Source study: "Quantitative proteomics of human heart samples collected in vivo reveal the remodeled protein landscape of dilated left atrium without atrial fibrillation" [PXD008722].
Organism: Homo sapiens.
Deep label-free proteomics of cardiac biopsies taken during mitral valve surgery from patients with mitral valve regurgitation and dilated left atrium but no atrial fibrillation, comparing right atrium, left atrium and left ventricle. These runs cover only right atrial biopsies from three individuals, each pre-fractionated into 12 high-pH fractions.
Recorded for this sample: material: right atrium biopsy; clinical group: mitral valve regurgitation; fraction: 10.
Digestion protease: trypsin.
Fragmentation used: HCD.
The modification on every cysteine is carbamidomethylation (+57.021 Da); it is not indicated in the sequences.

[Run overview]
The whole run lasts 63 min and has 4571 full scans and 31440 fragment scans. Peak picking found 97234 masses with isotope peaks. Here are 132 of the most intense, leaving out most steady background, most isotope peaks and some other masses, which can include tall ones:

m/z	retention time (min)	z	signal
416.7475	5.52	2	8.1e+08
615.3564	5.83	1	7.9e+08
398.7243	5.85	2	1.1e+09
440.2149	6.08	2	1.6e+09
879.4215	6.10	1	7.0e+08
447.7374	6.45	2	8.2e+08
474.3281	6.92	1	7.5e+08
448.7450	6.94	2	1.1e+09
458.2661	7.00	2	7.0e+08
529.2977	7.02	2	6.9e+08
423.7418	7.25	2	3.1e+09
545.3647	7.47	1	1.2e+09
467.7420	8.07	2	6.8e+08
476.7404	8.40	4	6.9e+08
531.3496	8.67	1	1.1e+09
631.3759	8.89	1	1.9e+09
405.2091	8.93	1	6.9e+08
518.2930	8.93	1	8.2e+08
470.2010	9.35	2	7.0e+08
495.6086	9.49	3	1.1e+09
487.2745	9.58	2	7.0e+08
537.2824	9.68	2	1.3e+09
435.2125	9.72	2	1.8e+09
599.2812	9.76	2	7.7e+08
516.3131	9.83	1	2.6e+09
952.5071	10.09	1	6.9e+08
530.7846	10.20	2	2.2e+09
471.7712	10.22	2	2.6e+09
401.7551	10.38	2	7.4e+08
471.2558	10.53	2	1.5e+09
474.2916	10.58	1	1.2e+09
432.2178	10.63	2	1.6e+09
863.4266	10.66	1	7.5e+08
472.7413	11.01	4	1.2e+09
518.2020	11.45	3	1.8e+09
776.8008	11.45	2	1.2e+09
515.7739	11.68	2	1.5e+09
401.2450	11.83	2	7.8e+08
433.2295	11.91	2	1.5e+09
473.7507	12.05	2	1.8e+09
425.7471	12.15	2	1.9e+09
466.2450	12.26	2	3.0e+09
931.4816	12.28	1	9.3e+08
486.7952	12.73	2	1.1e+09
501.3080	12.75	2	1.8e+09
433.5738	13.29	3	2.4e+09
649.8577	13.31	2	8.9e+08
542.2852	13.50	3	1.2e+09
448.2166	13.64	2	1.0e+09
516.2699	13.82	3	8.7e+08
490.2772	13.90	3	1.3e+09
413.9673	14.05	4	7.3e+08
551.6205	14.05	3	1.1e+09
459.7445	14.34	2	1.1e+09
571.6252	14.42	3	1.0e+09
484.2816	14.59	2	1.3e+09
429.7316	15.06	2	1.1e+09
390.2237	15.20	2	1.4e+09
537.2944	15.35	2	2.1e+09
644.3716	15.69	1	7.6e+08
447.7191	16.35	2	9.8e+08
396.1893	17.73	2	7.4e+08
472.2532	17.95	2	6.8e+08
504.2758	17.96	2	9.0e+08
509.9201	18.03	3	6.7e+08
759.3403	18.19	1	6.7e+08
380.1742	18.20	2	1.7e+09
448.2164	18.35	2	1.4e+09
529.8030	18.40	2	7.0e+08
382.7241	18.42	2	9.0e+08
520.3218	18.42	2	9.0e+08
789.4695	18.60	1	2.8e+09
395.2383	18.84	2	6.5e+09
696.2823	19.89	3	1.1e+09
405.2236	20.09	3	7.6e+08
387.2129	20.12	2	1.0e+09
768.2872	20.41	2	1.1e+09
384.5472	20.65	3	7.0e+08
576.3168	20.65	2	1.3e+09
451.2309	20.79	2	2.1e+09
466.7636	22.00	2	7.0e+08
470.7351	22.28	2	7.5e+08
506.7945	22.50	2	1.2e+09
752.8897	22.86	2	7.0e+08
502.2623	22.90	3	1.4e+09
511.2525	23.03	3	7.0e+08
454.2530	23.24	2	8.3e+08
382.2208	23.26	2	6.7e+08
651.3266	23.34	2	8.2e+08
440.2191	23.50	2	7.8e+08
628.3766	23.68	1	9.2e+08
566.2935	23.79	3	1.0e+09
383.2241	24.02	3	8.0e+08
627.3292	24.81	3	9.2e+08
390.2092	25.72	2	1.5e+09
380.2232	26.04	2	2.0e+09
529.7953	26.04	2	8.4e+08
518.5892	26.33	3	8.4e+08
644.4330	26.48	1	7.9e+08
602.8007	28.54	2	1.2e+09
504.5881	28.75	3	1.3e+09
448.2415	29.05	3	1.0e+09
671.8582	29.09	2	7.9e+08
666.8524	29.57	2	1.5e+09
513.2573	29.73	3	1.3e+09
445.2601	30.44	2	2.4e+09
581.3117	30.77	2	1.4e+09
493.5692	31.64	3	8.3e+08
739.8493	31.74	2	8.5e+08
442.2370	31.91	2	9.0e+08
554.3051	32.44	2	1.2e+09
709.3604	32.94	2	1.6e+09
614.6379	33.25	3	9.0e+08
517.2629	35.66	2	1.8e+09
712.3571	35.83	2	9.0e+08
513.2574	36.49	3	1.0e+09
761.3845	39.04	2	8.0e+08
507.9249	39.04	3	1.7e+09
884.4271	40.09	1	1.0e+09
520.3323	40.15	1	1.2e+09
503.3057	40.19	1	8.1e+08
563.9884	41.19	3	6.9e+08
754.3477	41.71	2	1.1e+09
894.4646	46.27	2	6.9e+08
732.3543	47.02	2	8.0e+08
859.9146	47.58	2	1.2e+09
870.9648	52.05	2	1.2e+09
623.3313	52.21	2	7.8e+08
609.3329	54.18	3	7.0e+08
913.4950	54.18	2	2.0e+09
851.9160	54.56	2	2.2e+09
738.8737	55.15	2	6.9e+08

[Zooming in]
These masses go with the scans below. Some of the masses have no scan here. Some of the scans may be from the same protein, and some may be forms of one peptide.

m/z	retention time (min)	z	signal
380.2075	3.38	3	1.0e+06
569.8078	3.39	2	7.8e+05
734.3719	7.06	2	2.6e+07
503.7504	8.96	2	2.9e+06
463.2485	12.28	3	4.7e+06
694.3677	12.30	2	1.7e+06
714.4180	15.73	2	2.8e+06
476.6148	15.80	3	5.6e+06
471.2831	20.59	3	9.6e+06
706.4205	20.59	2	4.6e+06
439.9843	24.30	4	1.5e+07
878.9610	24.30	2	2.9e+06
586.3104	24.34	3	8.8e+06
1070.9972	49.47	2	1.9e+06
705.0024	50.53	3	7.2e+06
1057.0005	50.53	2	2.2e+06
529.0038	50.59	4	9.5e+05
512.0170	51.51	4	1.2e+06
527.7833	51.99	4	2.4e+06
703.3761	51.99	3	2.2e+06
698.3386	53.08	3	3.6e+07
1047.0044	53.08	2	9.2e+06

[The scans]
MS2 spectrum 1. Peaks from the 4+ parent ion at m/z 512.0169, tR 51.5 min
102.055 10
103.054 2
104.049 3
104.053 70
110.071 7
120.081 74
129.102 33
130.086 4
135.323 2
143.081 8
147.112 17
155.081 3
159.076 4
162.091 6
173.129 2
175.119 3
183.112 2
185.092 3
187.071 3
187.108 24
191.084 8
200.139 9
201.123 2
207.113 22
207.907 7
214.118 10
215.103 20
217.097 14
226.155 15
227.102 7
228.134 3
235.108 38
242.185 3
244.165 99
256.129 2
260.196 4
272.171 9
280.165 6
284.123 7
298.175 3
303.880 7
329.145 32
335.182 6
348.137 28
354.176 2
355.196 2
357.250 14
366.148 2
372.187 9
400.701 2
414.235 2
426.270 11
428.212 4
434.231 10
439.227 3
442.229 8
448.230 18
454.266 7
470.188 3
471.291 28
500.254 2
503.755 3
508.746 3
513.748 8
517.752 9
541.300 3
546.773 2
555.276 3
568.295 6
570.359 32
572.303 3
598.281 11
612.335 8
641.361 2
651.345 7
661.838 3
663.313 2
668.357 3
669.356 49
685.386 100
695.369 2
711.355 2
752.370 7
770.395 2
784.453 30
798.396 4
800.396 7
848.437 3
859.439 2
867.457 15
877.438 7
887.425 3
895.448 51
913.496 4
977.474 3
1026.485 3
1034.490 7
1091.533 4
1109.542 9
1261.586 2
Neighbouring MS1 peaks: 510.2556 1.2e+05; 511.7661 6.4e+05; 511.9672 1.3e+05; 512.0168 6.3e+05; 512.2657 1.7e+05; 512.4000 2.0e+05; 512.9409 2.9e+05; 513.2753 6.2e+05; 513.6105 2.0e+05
Proposed peptide: FSMPSLKGEGPEVDVNLPK with an M+1 precursor
Probability: 0.99
Alternative assignments: n/a
Protein: Neuroblast differentiation-associated protein AHNAK (AHNAK, Q09666)
Peak labels:
- Imm-E, 102.055
- Imm-M, 104.053
- Imm-F, 120.081
- y1-H2O, 129.102
- y1-NH3, 130.086
- y1, 147.112
- GP internal, 155.081
- GE-CO internal, 159.076
- SL-CO internal, 173.129
- SL-H2O internal, 183.112
- PS internal, 185.092
- GE internal, 187.071
- VD-CO internal, 187.108
- NL-CO internal, 200.139
- SL internal, 201.123
- a2, 207.113
- VN internal, 214.118
- VD internal, 215.103
- b2-H2O, 217.097
- y2-H2O, 226.155
- PE internal, 227.102
- NL internal, 228.134
- b2, 235.108
- LK internal, 242.185
- y2, 244.165
- PSL-H2O internal, 280.165
- EGP internal, 284.123
- PSL internal, 298.175
- DVN internal, 329.145
- b3-H2O, 348.137
- y3, 357.250
- b3, 366.148
- KGEG internal, 372.187
- PSLK internal, 426.270
- VDVN internal, 428.212
- DVNL internal, 442.229
- y4-NH3, 454.266
- y4, 471.291
- b10-H2O(2+), 508.746
- b10(2+), 517.752
- y5, 570.359
- PSLKGE internal, 612.335
- b6, 663.313
- y6-NH3, 668.357
- y6-NH3 isotope, 669.356
- y6, 685.386
- y7, 784.453
- b8, 848.437
- y8, 913.496
- b9, 977.474
- b10, 1034.490

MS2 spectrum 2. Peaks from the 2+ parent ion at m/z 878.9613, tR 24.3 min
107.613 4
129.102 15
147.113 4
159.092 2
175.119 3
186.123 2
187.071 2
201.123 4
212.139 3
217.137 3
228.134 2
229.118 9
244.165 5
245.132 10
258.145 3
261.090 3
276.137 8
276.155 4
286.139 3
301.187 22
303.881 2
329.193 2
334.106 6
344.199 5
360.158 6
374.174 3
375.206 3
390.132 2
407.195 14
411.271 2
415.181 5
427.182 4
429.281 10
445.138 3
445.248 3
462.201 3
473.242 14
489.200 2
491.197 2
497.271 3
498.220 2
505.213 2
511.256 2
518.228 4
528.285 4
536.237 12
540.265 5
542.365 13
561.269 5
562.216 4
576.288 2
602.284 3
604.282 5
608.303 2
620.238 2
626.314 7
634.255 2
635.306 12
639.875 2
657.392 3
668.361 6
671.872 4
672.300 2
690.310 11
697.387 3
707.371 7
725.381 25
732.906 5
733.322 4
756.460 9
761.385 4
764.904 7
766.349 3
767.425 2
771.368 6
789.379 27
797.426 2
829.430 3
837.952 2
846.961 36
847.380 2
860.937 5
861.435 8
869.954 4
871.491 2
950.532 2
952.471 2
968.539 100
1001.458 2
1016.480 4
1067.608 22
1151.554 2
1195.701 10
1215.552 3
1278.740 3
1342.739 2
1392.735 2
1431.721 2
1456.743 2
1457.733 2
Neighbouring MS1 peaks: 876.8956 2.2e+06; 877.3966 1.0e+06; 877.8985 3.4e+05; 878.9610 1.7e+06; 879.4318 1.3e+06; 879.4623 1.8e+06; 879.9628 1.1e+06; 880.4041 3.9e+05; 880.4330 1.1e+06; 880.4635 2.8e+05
Proposed peptide: VEGEM[+15.9949]KVPDVDIKGPK
Probability: 0.99
Alternative assignments: n/a
Protein: Neuroblast differentiation-associated protein AHNAK (AHNAK, Q09666)
Peak labels:
- y1-H2O, 129.102
- y1, 147.113
- KG internal, 186.123
- EG internal, 187.071
- a2, 201.123
- b2, 229.118
- y2, 244.165
- a3, 258.145
- M[+15.9949]K internal, 276.137
- b3, 286.139
- y3, 301.187
- GEM[+15.9949] internal, 334.106
- M[+15.9949]KV internal, 375.206
- y4-H2O, 411.271
- b4, 415.181
- PDVD internal, 427.182
- y4, 429.281
- GEM[+15.9949]K internal, 462.201
- b5-CH4SO, 498.220
- PDVDI internal, 540.265
- y5, 542.365
- b5, 562.216
- b6-CH4SO, 626.314
- y12-CH4SO(2+), 639.875
- y6, 657.392
- PDVDIK internal, 668.361
- y12(2+), 671.872
- b6-H2O, 672.300
- b6, 690.310
- b7-CH4SO, 725.381
- y14-CH4SO(2+), 732.906
- y7, 756.460
- a7, 761.385
- y14(2+), 764.904
- b7-H2O, 771.368
- b7, 789.379
- y15-CH4SO(2+), 797.426
- y15(2+), 829.430
- prec-CH4SO(2+), 846.961
- prec-H2O(2+), 869.954
- y8, 871.491
- y9-H2O, 950.532
- y9, 968.539
- b9, 1001.458
- y10, 1067.608
- b11-CH4SO, 1151.554
- y11, 1195.701
- b11, 1215.552
- y12-CH4SO, 1278.740
- y12, 1342.739
- b13-CH4SO, 1392.735
- b13, 1456.743

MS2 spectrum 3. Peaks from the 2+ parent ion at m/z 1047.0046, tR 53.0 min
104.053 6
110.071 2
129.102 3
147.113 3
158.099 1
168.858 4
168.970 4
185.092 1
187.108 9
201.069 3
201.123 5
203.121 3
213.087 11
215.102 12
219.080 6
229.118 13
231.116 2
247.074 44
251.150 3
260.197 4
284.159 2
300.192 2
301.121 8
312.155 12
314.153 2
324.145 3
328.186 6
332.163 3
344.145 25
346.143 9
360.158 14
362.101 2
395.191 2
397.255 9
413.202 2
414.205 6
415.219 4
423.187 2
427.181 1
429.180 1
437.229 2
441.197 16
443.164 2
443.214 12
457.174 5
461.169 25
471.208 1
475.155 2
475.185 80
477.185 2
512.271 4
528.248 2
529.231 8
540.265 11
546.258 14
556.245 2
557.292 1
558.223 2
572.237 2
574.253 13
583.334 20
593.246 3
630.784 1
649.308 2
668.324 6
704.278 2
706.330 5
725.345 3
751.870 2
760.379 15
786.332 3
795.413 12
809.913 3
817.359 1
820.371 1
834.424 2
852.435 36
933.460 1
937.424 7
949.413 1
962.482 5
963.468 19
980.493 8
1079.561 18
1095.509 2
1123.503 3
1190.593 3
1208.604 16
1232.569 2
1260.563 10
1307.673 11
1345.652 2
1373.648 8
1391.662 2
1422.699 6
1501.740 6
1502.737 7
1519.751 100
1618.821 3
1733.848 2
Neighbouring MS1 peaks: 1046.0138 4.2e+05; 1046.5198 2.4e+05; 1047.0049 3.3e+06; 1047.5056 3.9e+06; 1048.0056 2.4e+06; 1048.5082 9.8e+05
Proposed peptide: MDIDVPDVEVQGPDWHLK
Probability: 0.99
Alternative assignments: n/a
Protein: Neuroblast differentiation-associated protein AHNAK (AHNAK, Q09666)
Peak labels:
- Imm-M, 104.053
- Imm-H, 110.071
- y1-H2O, 129.102
- y1, 147.113
- PD-CO internal, 185.092
- DV-CO internal, 187.108
- DI-CO internal, 201.123
- PD internal, 213.087
- DV internal, 215.102
- a2, 219.080
- DI internal, 229.118
- b2, 247.074
- HL internal, 251.150
- y2, 260.197
- DVP internal, 312.155
- WH internal, 324.145
- IDV internal, 328.186
- a3, 332.163
- DID internal, 344.145
- b3, 360.158
- y3, 397.255
- DVPD internal, 427.181
- WHL internal, 437.229
- PDVE internal, 441.197
- DIDV internal, 443.214
- b4-H2O, 457.174
- b4, 475.185
- PDVEV internal, 540.265
- a5, 546.258
- b5-H2O, 556.245
- b5, 574.253
- y4, 583.334
- PDWHL internal, 649.308
- PDVEVQ internal, 668.324
- y13-NH3(2+), 751.870
- y13(2+), 760.379
- b7, 786.332
- y6, 795.413
- y14(2+), 809.913
- y7-H2O, 834.424
- y7, 852.435
- y8-H2O, 962.482
- y8-NH3, 963.468
- y8, 980.493
- y9, 1079.561
- b10-H2O, 1095.509
- y10-H2O, 1190.593
- y10, 1208.604
- y11, 1307.673
- y12, 1422.699
- y13-H2O, 1501.740
- y13-NH3, 1502.737
- y13, 1519.751
- y14, 1618.821
- y15, 1733.848

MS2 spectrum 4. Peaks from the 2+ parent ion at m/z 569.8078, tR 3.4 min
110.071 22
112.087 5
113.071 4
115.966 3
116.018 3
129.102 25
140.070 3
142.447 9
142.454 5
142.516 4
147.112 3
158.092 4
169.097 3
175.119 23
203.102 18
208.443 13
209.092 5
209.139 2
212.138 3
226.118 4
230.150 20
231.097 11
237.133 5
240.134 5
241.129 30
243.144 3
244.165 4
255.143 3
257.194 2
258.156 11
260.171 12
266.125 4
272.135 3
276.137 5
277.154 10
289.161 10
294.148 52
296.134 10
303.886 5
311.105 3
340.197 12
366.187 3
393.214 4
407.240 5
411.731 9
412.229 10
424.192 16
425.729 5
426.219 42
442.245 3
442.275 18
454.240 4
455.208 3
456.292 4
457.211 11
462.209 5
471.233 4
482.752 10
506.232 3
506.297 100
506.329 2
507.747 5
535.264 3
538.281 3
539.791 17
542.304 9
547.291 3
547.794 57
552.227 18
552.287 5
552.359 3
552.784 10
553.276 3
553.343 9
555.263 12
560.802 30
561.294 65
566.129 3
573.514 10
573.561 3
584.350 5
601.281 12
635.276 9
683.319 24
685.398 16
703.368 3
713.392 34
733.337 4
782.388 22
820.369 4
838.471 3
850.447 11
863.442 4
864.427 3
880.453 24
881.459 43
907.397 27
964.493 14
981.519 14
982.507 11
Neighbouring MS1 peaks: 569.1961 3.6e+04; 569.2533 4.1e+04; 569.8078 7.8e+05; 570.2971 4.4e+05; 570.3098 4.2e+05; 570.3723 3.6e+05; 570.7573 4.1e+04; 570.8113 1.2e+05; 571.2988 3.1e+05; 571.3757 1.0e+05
Proposed peptide: TRVVQEHGGR
Probability: 0.99
Alternative assignments: n/a
Protein: Protease-associated domain-containing protein 1 (PRADC1, Q9BSG0)
Peak labels:
- Imm-H, 110.071
- Imm-R-NH3, 112.087
- y1-NH3, 158.092
- y1, 175.119
- b2-NH3, 241.129
- b2, 258.156
- y3-NH3, 272.135
- y3, 289.161
- b3-NH3, 340.197
- b7(2+), 425.729
- y4, 426.219
- b8(2+), 454.240
- b4, 456.292
- b9(2+), 482.752
- y5, 555.263
- prec-H2O(2+), 560.802
- prec-NH3(2+), 561.294
- b5, 584.350
- y6, 683.319
- a6, 685.398
- b6, 713.392
- y7, 782.388
- b7, 850.447
- y8-H2O, 863.442
- y8-NH3, 864.427
- y8, 881.459
- b9, 964.493

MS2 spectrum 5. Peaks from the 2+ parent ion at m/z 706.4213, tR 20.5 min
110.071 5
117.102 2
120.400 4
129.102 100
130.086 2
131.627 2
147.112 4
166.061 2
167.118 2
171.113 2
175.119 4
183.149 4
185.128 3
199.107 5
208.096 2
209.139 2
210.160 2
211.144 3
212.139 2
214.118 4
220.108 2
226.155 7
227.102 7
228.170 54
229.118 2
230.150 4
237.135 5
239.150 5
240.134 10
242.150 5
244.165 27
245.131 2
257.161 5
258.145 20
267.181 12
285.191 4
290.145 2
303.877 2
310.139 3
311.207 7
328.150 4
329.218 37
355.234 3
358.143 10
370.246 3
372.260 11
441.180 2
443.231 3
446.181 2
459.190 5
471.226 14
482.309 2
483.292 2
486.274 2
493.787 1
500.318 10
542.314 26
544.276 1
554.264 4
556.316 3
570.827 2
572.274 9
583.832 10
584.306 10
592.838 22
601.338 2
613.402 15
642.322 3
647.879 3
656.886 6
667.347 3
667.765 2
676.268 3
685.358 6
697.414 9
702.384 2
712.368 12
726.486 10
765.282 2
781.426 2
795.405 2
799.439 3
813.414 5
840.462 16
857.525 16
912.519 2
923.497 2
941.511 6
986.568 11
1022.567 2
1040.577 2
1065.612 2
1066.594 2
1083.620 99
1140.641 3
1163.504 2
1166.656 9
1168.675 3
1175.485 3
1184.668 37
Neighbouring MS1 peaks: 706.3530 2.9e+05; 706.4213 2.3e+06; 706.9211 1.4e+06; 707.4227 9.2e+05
Proposed peptide: VKTPEMIIQKPK
Probability: 0.99
Alternative assignments: n/a
Protein: Neuroblast differentiation-associated protein AHNAK (AHNAK, Q09666)
Peak labels:
- y1-H2O, 129.102
- y1-NH3, 130.086
- y1, 147.112
- TP-CO internal, 171.113
- TP internal, 199.107
- b2-H2O, 210.160
- b2-NH3, 211.144
- KT-H2O internal, 212.139
- y2-H2O, 226.155
- PE internal, 227.102
- b2, 228.170
- KT internal, 230.150
- IQ internal, 242.150
- y2, 244.165
- MI internal, 245.131
- QK internal, 257.161
- TPE-H2O internal, 310.139
- b3-H2O, 311.207
- TPE internal, 328.150
- b3, 329.218
- y3-NH3, 355.234
- PEM internal, 358.143
- IQK internal, 370.246
- y3, 372.260
- TPEM internal, 459.190
- PEMI internal, 471.226
- y4-H2O, 482.309
- y4-NH3, 483.292
- MIIQ internal, 486.274
- y8(2+), 493.787
- y4, 500.318
- y9(2+), 542.314
- y10-H2O(2+), 583.832
- PEMII internal, 584.306
- y10(2+), 592.838
- y5, 613.402
- y11-H2O(2+), 647.879
- y11(2+), 656.886
- prec-H2O(2+), 697.414
- PEMIIQ internal, 712.368
- y6, 726.486
- b7-H2O, 781.426
- b7, 799.439
- y7, 857.525
- b8, 912.519
- y8, 986.568
- b9-H2O, 1022.567
- b9, 1040.577
- y9-H2O, 1065.612
- y9-NH3, 1066.594
- y9, 1083.620
- y10-H2O, 1166.656
- b10, 1168.675
- y10, 1184.668

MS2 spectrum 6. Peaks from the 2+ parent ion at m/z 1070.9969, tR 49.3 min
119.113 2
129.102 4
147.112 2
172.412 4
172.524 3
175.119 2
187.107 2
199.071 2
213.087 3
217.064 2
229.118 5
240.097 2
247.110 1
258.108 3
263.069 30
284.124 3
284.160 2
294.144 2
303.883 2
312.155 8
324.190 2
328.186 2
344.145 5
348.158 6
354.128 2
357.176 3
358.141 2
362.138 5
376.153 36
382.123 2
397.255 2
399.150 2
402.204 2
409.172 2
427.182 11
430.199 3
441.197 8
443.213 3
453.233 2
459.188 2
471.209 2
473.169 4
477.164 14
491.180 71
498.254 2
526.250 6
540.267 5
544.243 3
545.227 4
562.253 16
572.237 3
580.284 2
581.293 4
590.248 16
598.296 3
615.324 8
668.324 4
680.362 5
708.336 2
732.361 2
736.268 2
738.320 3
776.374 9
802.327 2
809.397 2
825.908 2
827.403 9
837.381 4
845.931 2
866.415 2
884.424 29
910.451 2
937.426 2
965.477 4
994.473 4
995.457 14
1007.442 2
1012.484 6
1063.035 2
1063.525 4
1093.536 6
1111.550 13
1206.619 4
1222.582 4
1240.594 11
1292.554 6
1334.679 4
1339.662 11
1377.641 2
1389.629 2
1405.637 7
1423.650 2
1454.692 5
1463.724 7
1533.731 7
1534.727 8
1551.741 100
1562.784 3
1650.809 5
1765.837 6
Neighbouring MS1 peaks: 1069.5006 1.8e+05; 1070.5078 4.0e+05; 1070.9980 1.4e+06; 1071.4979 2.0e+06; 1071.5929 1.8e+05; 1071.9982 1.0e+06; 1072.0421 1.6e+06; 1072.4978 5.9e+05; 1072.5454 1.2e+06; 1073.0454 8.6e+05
Proposed peptide: M[+15.9949]DIDVPDVEVQGPDW[+31.9898]HLK
Probability: 0.90
Alternative assignments: n/a
Protein: Neuroblast differentiation-associated protein AHNAK (AHNAK, Q09666)
Peak labels:
- y1-H2O, 129.102
- y1, 147.112
- b2-CH4SO, 199.071
- PD internal, 213.087
- DI internal, 229.118
- b2, 263.069
- b3-CH4SO, 312.155
- IDV internal, 328.186
- DID internal, 344.145
- a3, 348.158
- EVQ internal, 357.176
- b3-H2O, 358.141
- b3, 376.153
- y3, 397.255
- b4-CH4SO, 427.182
- PDVE internal, 441.197
- DIDV internal, 443.213
- b4-H2O, 473.169
- b4, 491.180
- b5-CH4SO, 526.250
- PDVEV internal, 540.267
- a5, 562.253
- b5-H2O, 572.237
- b5, 590.248
- y4-NH3, 598.296
- y4, 615.324
- PDVEVQ internal, 668.324
- y13(2+), 776.374
- b7, 802.327
- y6-H2O, 809.397
- y14(2+), 825.908
- y6, 827.403
- y7-H2O, 866.415
- y7, 884.424
- y8-H2O, 994.473
- y8-NH3, 995.457
- y8, 1012.484
- y9-H2O, 1093.536
- y9, 1111.550
- y10-H2O, 1222.582
- y10, 1240.594
- y11, 1339.662
- y12, 1454.692
- y13-H2O, 1533.731
- y13-NH3, 1534.727
- y13, 1551.741
- y14, 1650.809
- y15, 1765.837

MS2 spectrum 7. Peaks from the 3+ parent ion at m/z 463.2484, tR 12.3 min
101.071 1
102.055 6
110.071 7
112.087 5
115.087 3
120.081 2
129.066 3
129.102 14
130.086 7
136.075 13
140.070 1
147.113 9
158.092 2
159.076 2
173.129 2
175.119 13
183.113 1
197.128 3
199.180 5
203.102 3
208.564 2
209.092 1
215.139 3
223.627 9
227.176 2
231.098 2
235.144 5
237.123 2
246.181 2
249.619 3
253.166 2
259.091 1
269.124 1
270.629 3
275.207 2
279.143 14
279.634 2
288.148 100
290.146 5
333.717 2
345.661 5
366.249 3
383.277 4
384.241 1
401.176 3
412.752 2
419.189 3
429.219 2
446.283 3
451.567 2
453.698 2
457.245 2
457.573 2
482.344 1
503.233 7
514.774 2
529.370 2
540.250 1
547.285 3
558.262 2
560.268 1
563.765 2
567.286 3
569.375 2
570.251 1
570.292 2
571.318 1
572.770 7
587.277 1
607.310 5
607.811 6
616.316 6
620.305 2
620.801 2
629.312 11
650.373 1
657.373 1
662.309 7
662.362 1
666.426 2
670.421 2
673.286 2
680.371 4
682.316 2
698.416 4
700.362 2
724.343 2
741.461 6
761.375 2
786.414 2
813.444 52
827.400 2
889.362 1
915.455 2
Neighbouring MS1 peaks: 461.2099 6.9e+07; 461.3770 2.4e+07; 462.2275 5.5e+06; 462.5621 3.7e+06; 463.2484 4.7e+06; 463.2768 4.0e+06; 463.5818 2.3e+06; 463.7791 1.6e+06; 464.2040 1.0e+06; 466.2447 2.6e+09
Proposed peptide: LLRVSEDERDR
Probability: 0.99
Alternative assignments: n/a
Protein: Isoform 6 of Tropomyosin alpha-1 chain (TPM1, P09493-6)
Peak labels:
- Imm-E, 102.055
- Imm-R-NH3, 112.087
- y1-NH3, 158.092
- y1, 175.119
- a2, 199.180
- y3(2+), 223.627
- b2, 227.176
- y4-H2O(2+), 279.143
- y4-NH3(2+), 279.634
- y4(2+), 288.148
- y2, 290.146
- y5(2+), 345.661
- b3-NH3, 366.249
- b3, 383.277
- y6-H2O(2+), 401.176
- y3-NH3, 429.219
- y7(2+), 453.698
- prec-H2O(3+), 457.245
- prec-NH3(3+), 457.573
- b4, 482.344
- y8(2+), 503.233
- y4-NH3, 558.262
- b5, 569.375
- y9-NH3(2+), 572.770
- b10(2+), 607.310
- b10(2+) isotope, 607.811
- y10-NH3(2+), 629.312
- a6, 670.421
- y5-NH3, 673.286
- b6, 698.416
- b7, 813.444
- y7-NH3, 889.362
Likely interfering peptide: TGTHGLLVK (2+, m/z 463.28): y1 147.113, b2 159.076, y2 246.181, y5 529.370, b6 567.286, y6 666.426, b7 680.371

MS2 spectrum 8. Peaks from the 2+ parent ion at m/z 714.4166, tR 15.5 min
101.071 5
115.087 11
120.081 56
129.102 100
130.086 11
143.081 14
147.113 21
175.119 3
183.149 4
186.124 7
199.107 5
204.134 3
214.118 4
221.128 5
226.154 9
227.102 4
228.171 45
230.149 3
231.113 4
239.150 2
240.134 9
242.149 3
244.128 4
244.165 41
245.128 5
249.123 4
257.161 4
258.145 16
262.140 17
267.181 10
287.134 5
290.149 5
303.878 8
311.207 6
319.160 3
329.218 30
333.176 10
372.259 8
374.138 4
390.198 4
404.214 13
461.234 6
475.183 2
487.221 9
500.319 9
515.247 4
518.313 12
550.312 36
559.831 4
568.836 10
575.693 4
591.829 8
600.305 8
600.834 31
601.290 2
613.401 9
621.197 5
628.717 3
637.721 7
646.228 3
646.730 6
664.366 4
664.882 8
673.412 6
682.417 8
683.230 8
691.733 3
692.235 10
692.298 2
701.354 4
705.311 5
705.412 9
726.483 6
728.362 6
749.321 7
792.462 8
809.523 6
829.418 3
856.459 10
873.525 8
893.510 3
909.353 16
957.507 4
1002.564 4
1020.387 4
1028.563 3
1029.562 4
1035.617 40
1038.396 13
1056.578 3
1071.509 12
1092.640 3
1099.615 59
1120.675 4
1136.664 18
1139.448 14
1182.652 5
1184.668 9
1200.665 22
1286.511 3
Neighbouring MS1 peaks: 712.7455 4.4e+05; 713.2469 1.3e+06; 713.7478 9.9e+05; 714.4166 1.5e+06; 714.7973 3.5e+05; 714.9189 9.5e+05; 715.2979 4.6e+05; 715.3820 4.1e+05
Against scan 5, this peptide measures about 15.99 Da heavier. The peaks in common include that scan's b2, b3, y1, y2, y3, y4, y5 and y6. Shifted by that mass: scan 5's b9 to 1056.578, b10 to 1184.668, y7 to 873.525, y8 to 1002.564, y9 to 1099.615.
Proposed peptide: VKTPEM[+15.9949]IIQKPK
Probability: 0.99
Alternative assignments: n/a
Protein: Neuroblast differentiation-associated protein AHNAK (AHNAK, Q09666)
Peak labels:
- Imm-Q, 101.071
- y1-H2O, 129.102
- y1-NH3, 130.086
- y1, 147.113
- y2-H2O, 226.154
- b2, 228.171
- y2, 244.165
- b3-H2O, 311.207
- b3, 329.218
- y3, 372.259
- PEM[+15.9949] internal, 374.138
- TPEM[+15.9949] internal, 475.183
- PEM[+15.9949]I internal, 487.221
- y4, 500.319
- y9-CH4SO(2+), 518.313
- y9(2+), 550.312
- y10-CH4SO(2+), 568.836
- y10-H2O(2+), 591.829
- PEM[+15.9949]II internal, 600.305
- y10(2+), 600.834
- y5, 613.401
- y11(2+), 664.882
- prec-CH4SO(2+), 682.417
- prec-H2O(2+), 705.412
- y6, 726.483
- PEM[+15.9949]IIQ internal, 728.362
- y7-CH4SO, 809.523
- y7, 873.525
- y8, 1002.564
- y9-CH4SO, 1035.617
- b9, 1056.578
- y9, 1099.615
- b10-CH4SO, 1120.675
- y10-CH4SO, 1136.664
- y10-H2O, 1182.652
- b10, 1184.668
- y10, 1200.665

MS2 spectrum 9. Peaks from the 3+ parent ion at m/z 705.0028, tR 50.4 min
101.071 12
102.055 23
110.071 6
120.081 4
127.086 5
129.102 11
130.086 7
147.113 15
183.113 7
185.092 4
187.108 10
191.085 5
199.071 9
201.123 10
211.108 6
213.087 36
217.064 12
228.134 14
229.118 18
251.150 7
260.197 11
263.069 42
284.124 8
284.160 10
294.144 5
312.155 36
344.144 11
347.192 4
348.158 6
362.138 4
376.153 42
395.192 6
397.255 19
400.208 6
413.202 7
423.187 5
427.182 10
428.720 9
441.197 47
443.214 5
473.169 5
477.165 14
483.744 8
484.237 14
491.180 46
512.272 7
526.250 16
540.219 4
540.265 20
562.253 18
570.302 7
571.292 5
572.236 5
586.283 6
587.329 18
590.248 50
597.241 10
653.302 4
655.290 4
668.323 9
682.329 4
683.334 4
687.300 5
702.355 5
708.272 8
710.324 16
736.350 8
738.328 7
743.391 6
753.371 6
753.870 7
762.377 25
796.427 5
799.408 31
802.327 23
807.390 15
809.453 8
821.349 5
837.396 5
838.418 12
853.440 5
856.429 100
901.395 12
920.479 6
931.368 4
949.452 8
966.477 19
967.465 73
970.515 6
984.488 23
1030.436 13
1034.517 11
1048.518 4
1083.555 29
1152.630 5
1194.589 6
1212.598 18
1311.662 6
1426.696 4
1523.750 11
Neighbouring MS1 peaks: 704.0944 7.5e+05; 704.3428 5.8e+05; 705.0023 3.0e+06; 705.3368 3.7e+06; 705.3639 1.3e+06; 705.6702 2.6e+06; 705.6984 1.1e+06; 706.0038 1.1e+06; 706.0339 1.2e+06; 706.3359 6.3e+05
Compared with scan 3, this peptide measures about 19.99 Da heavier. The peaks in common include scan 3's y1, y2 and y3.
Proposed peptide: M[+15.9949]DIDVPDVEVQGPDW[+3.9949]HLK
Probability: 0.90
Alternative assignments: n/a
Protein: Neuroblast differentiation-associated protein AHNAK (AHNAK, Q09666)
Peak labels:
- Imm-Q, 101.071
- Imm-E, 102.055
- Imm-H, 110.071
- y1-H2O, 129.102
- y1-NH3, 130.086
- y1, 147.113
- PD-CO internal, 185.092
- b2-CH4SO, 199.071
- DI-CO internal, 201.123
- PD internal, 213.087
- VQ internal, 228.134
- DI internal, 229.118
- HL internal, 251.150
- y2, 260.197
- b2, 263.069
- b3-CH4SO, 312.155
- DID internal, 344.144
- a3, 348.158
- b3, 376.153
- y3, 397.255
- y6(2+), 400.208
- b4-CH4SO, 427.182
- y7(2+), 428.720
- PDVE internal, 441.197
- DIDV internal, 443.214
- b4-H2O, 473.169
- y8-H2O(2+), 483.744
- y8-NH3(2+), 484.237
- b4, 491.180
- b5-CH4SO, 526.250
- PDW[+3.9949]H internal, 540.219
- PDVEV internal, 540.265
- a5, 562.253
- y4-NH3, 570.302
- b5-H2O, 572.236
- y4, 587.329
- b5, 590.248
- PDW[+3.9949]HL internal, 653.302
- PDVEVQ internal, 668.323
- b6, 687.300
- y5, 702.355
- b7-CH4SO, 738.328
- y13-H2O(2+), 753.371
- y13-NH3(2+), 753.870
- y13(2+), 762.377
- y6, 799.408
- b7, 802.327
- b8-CH4SO, 837.396
- y7-H2O, 838.418
- y7, 856.429
- b8, 901.395
- y8-H2O, 966.477
- y8-NH3, 967.465
- y8, 984.488
- b9, 1030.436
- y9, 1083.555
- y10-H2O, 1194.589
- y10, 1212.598
- y11, 1311.662
- y12, 1426.696
- y13, 1523.750

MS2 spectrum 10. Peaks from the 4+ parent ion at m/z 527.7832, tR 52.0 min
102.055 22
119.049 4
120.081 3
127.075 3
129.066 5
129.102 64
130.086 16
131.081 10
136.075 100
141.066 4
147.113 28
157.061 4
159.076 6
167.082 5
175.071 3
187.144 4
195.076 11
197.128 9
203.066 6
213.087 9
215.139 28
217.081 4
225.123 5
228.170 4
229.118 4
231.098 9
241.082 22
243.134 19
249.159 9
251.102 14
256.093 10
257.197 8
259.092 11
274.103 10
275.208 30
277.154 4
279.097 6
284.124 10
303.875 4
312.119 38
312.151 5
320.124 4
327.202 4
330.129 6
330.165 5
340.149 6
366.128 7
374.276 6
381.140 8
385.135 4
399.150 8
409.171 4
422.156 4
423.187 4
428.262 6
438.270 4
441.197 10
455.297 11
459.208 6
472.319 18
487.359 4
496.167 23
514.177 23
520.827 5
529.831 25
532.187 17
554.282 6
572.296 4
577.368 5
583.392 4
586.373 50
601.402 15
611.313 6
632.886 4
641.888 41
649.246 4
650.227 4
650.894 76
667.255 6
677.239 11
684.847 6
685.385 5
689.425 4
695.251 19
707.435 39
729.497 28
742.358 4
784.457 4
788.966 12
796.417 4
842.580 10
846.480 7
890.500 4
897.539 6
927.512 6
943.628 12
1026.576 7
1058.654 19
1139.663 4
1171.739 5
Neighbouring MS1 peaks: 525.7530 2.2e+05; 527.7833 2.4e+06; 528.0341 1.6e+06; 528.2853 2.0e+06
Proposed peptide: EEASDYLELDTIKNLVKK
Probability: 0.99
Alternative assignments: n/a
Protein: Endoplasmin (HSP90B1, P14625)
Peak labels:
- a1, 102.055
- y1-H2O, 129.102
- y1-NH3, 130.086
- AS-CO internal, 131.081
- Imm-Y, 136.075
- AS-H2O internal, 141.066
- y1, 147.113
- AS internal, 159.076
- SD-CO internal, 175.071
- TI-CO internal, 187.144
- TI-H2O internal, 197.128
- SD internal, 203.066
- TI internal, 215.139
- DT internal, 217.081
- LE-H2O internal, 225.123
- VK internal, 228.170
- LD internal, 229.118
- a2, 231.098
- b2-H2O, 241.082
- LE internal, 243.134
- YL-CO internal, 249.159
- DY-CO internal, 251.102
- ASD-H2O internal, 256.093
- y2-H2O, 257.197
- b2, 259.092
- ASD internal, 274.103
- y2, 275.208
- YL internal, 277.154
- DY internal, 279.097
- b3-H2O, 312.119
- NLV internal, 327.202
- b3, 330.129
- LDT internal, 330.165
- SDY internal, 366.128
- y3, 374.276
- b4-H2O, 399.150
- KNLV internal, 455.297
- ELDT internal, 459.208
- y8(2+), 472.319
- y4, 487.359
- b5-H2O, 514.177
- y9-H2O(2+), 520.827
- y9(2+), 529.831
- b5, 532.187
- y10-H2O(2+), 577.368
- y10(2+), 586.373
- y5, 601.402
- y11-H2O(2+), 641.888
- y11(2+), 650.894
- a6, 667.255
- b6-H2O, 677.239
- b6, 695.251
- y12(2+), 707.435
- y6, 729.497
- y13(2+), 788.966
- y7, 842.580
- y14(2+), 846.480
- y8, 943.628
- y9, 1058.654
- y10, 1171.739

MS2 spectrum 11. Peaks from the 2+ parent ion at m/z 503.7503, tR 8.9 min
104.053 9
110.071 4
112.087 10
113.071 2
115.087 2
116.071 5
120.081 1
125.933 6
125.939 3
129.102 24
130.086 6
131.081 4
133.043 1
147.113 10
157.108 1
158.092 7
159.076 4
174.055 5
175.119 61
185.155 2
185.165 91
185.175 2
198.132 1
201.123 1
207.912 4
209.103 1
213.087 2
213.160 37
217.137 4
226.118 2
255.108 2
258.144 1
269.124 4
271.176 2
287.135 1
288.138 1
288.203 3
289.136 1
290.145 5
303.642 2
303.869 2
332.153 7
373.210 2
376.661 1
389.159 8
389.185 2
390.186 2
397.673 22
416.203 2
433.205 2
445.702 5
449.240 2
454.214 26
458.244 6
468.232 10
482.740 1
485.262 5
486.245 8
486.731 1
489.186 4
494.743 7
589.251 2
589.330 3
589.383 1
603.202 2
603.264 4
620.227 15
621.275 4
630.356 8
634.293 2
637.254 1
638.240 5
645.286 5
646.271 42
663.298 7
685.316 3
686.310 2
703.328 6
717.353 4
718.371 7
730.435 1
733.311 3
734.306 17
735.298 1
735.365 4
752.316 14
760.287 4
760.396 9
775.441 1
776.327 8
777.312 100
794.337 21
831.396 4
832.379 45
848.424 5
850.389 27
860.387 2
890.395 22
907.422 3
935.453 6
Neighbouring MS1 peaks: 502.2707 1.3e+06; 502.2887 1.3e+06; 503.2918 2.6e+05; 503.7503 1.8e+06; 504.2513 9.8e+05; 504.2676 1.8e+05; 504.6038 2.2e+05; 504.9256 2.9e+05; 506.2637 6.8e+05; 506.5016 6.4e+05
Proposed peptide: VIMGCRDR
Probability: 0.99
Alternative assignments: n/a
Protein: Retinol dehydrogenase 14 (RDH14, Q9HBH5)
Peak labels:
- Imm-M, 104.053
- Imm-R-NH3, 112.087
- Imm-C(cam), 133.043
- y1-H2O, 157.108
- y1-NH3, 158.092
- y1, 175.119
- a2, 185.165
- b2, 213.160
- y2, 290.145
- y4(2+), 303.642
- y5(2+), 332.153
- y6-NH3(2+), 389.159
- y6(2+), 397.673
- y7-NH3(2+), 445.702
- y7(2+), 454.214
- GCRD internal, 489.186
- prec-H2O(2+), 494.743
- y4-NH3, 589.251
- y5-H2O, 645.286
- y5-NH3, 646.271
- y5, 663.298
- b6, 717.353
- y6-H2O, 776.327
- y6-NH3, 777.312
- y6, 794.337
- b7, 832.379
- y7-NH3, 890.395
- y7, 907.422

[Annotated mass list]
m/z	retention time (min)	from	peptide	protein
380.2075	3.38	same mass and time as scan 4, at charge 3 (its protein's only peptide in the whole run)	TRVVQEHGGR	PRADC1 (rests on one peptide)
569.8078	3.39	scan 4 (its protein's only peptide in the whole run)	TRVVQEHGGR	PRADC1 (rests on one peptide)
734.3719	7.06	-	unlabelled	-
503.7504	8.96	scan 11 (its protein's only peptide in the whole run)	VIMGCRDR	RDH14 (rests on one peptide)
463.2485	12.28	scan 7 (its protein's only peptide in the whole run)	LLRVSEDERDR	TPM1 (rests on one peptide)
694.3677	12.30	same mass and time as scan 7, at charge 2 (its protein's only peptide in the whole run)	LLRVSEDERDR	TPM1 (rests on one peptide)
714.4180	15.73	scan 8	VKTPEM[+15.9949]IIQKPK	AHNAK
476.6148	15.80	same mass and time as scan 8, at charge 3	VKTPEM[+15.9949]IIQKPK	AHNAK
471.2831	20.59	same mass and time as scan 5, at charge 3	VKTPEMIIQKPK	AHNAK
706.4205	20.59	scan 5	VKTPEMIIQKPK	AHNAK
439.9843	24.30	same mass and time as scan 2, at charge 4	VEGEM[+15.9949]KVPDVDIKGPK	AHNAK
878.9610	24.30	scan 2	VEGEM[+15.9949]KVPDVDIKGPK	AHNAK
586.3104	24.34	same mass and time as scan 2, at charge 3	VEGEM[+15.9949]KVPDVDIKGPK	AHNAK
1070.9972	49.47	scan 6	M[+15.9949]DIDVPDVEVQGPDW[+31.9898]HLK	AHNAK
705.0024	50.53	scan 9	M[+15.9949]DIDVPDVEVQGPDW[+3.9949]HLK	AHNAK
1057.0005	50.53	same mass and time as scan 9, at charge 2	M[+15.9949]DIDVPDVEVQGPDW[+3.9949]HLK	AHNAK
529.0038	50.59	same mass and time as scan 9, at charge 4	M[+15.9949]DIDVPDVEVQGPDW[+3.9949]HLK	AHNAK
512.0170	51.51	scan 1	FSMPSLKGEGPEVDVNLPK with an M+1 precursor	AHNAK
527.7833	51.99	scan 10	EEASDYLELDTIKNLVKK	HSP90B1
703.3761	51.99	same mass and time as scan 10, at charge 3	EEASDYLELDTIKNLVKK	HSP90B1
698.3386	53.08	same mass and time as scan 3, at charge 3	MDIDVPDVEVQGPDWHLK	AHNAK
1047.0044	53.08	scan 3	MDIDVPDVEVQGPDWHLK	AHNAK

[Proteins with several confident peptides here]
- Scans 1, 2, 3, 5, 6, 8 and 9: 4 peptides of Neuroblast differentiation-associated protein AHNAK (AHNAK, Q09666). These scans cover residues 488-499, 859-876, 1134-1152 and 1348-1363 of its 5890 residues.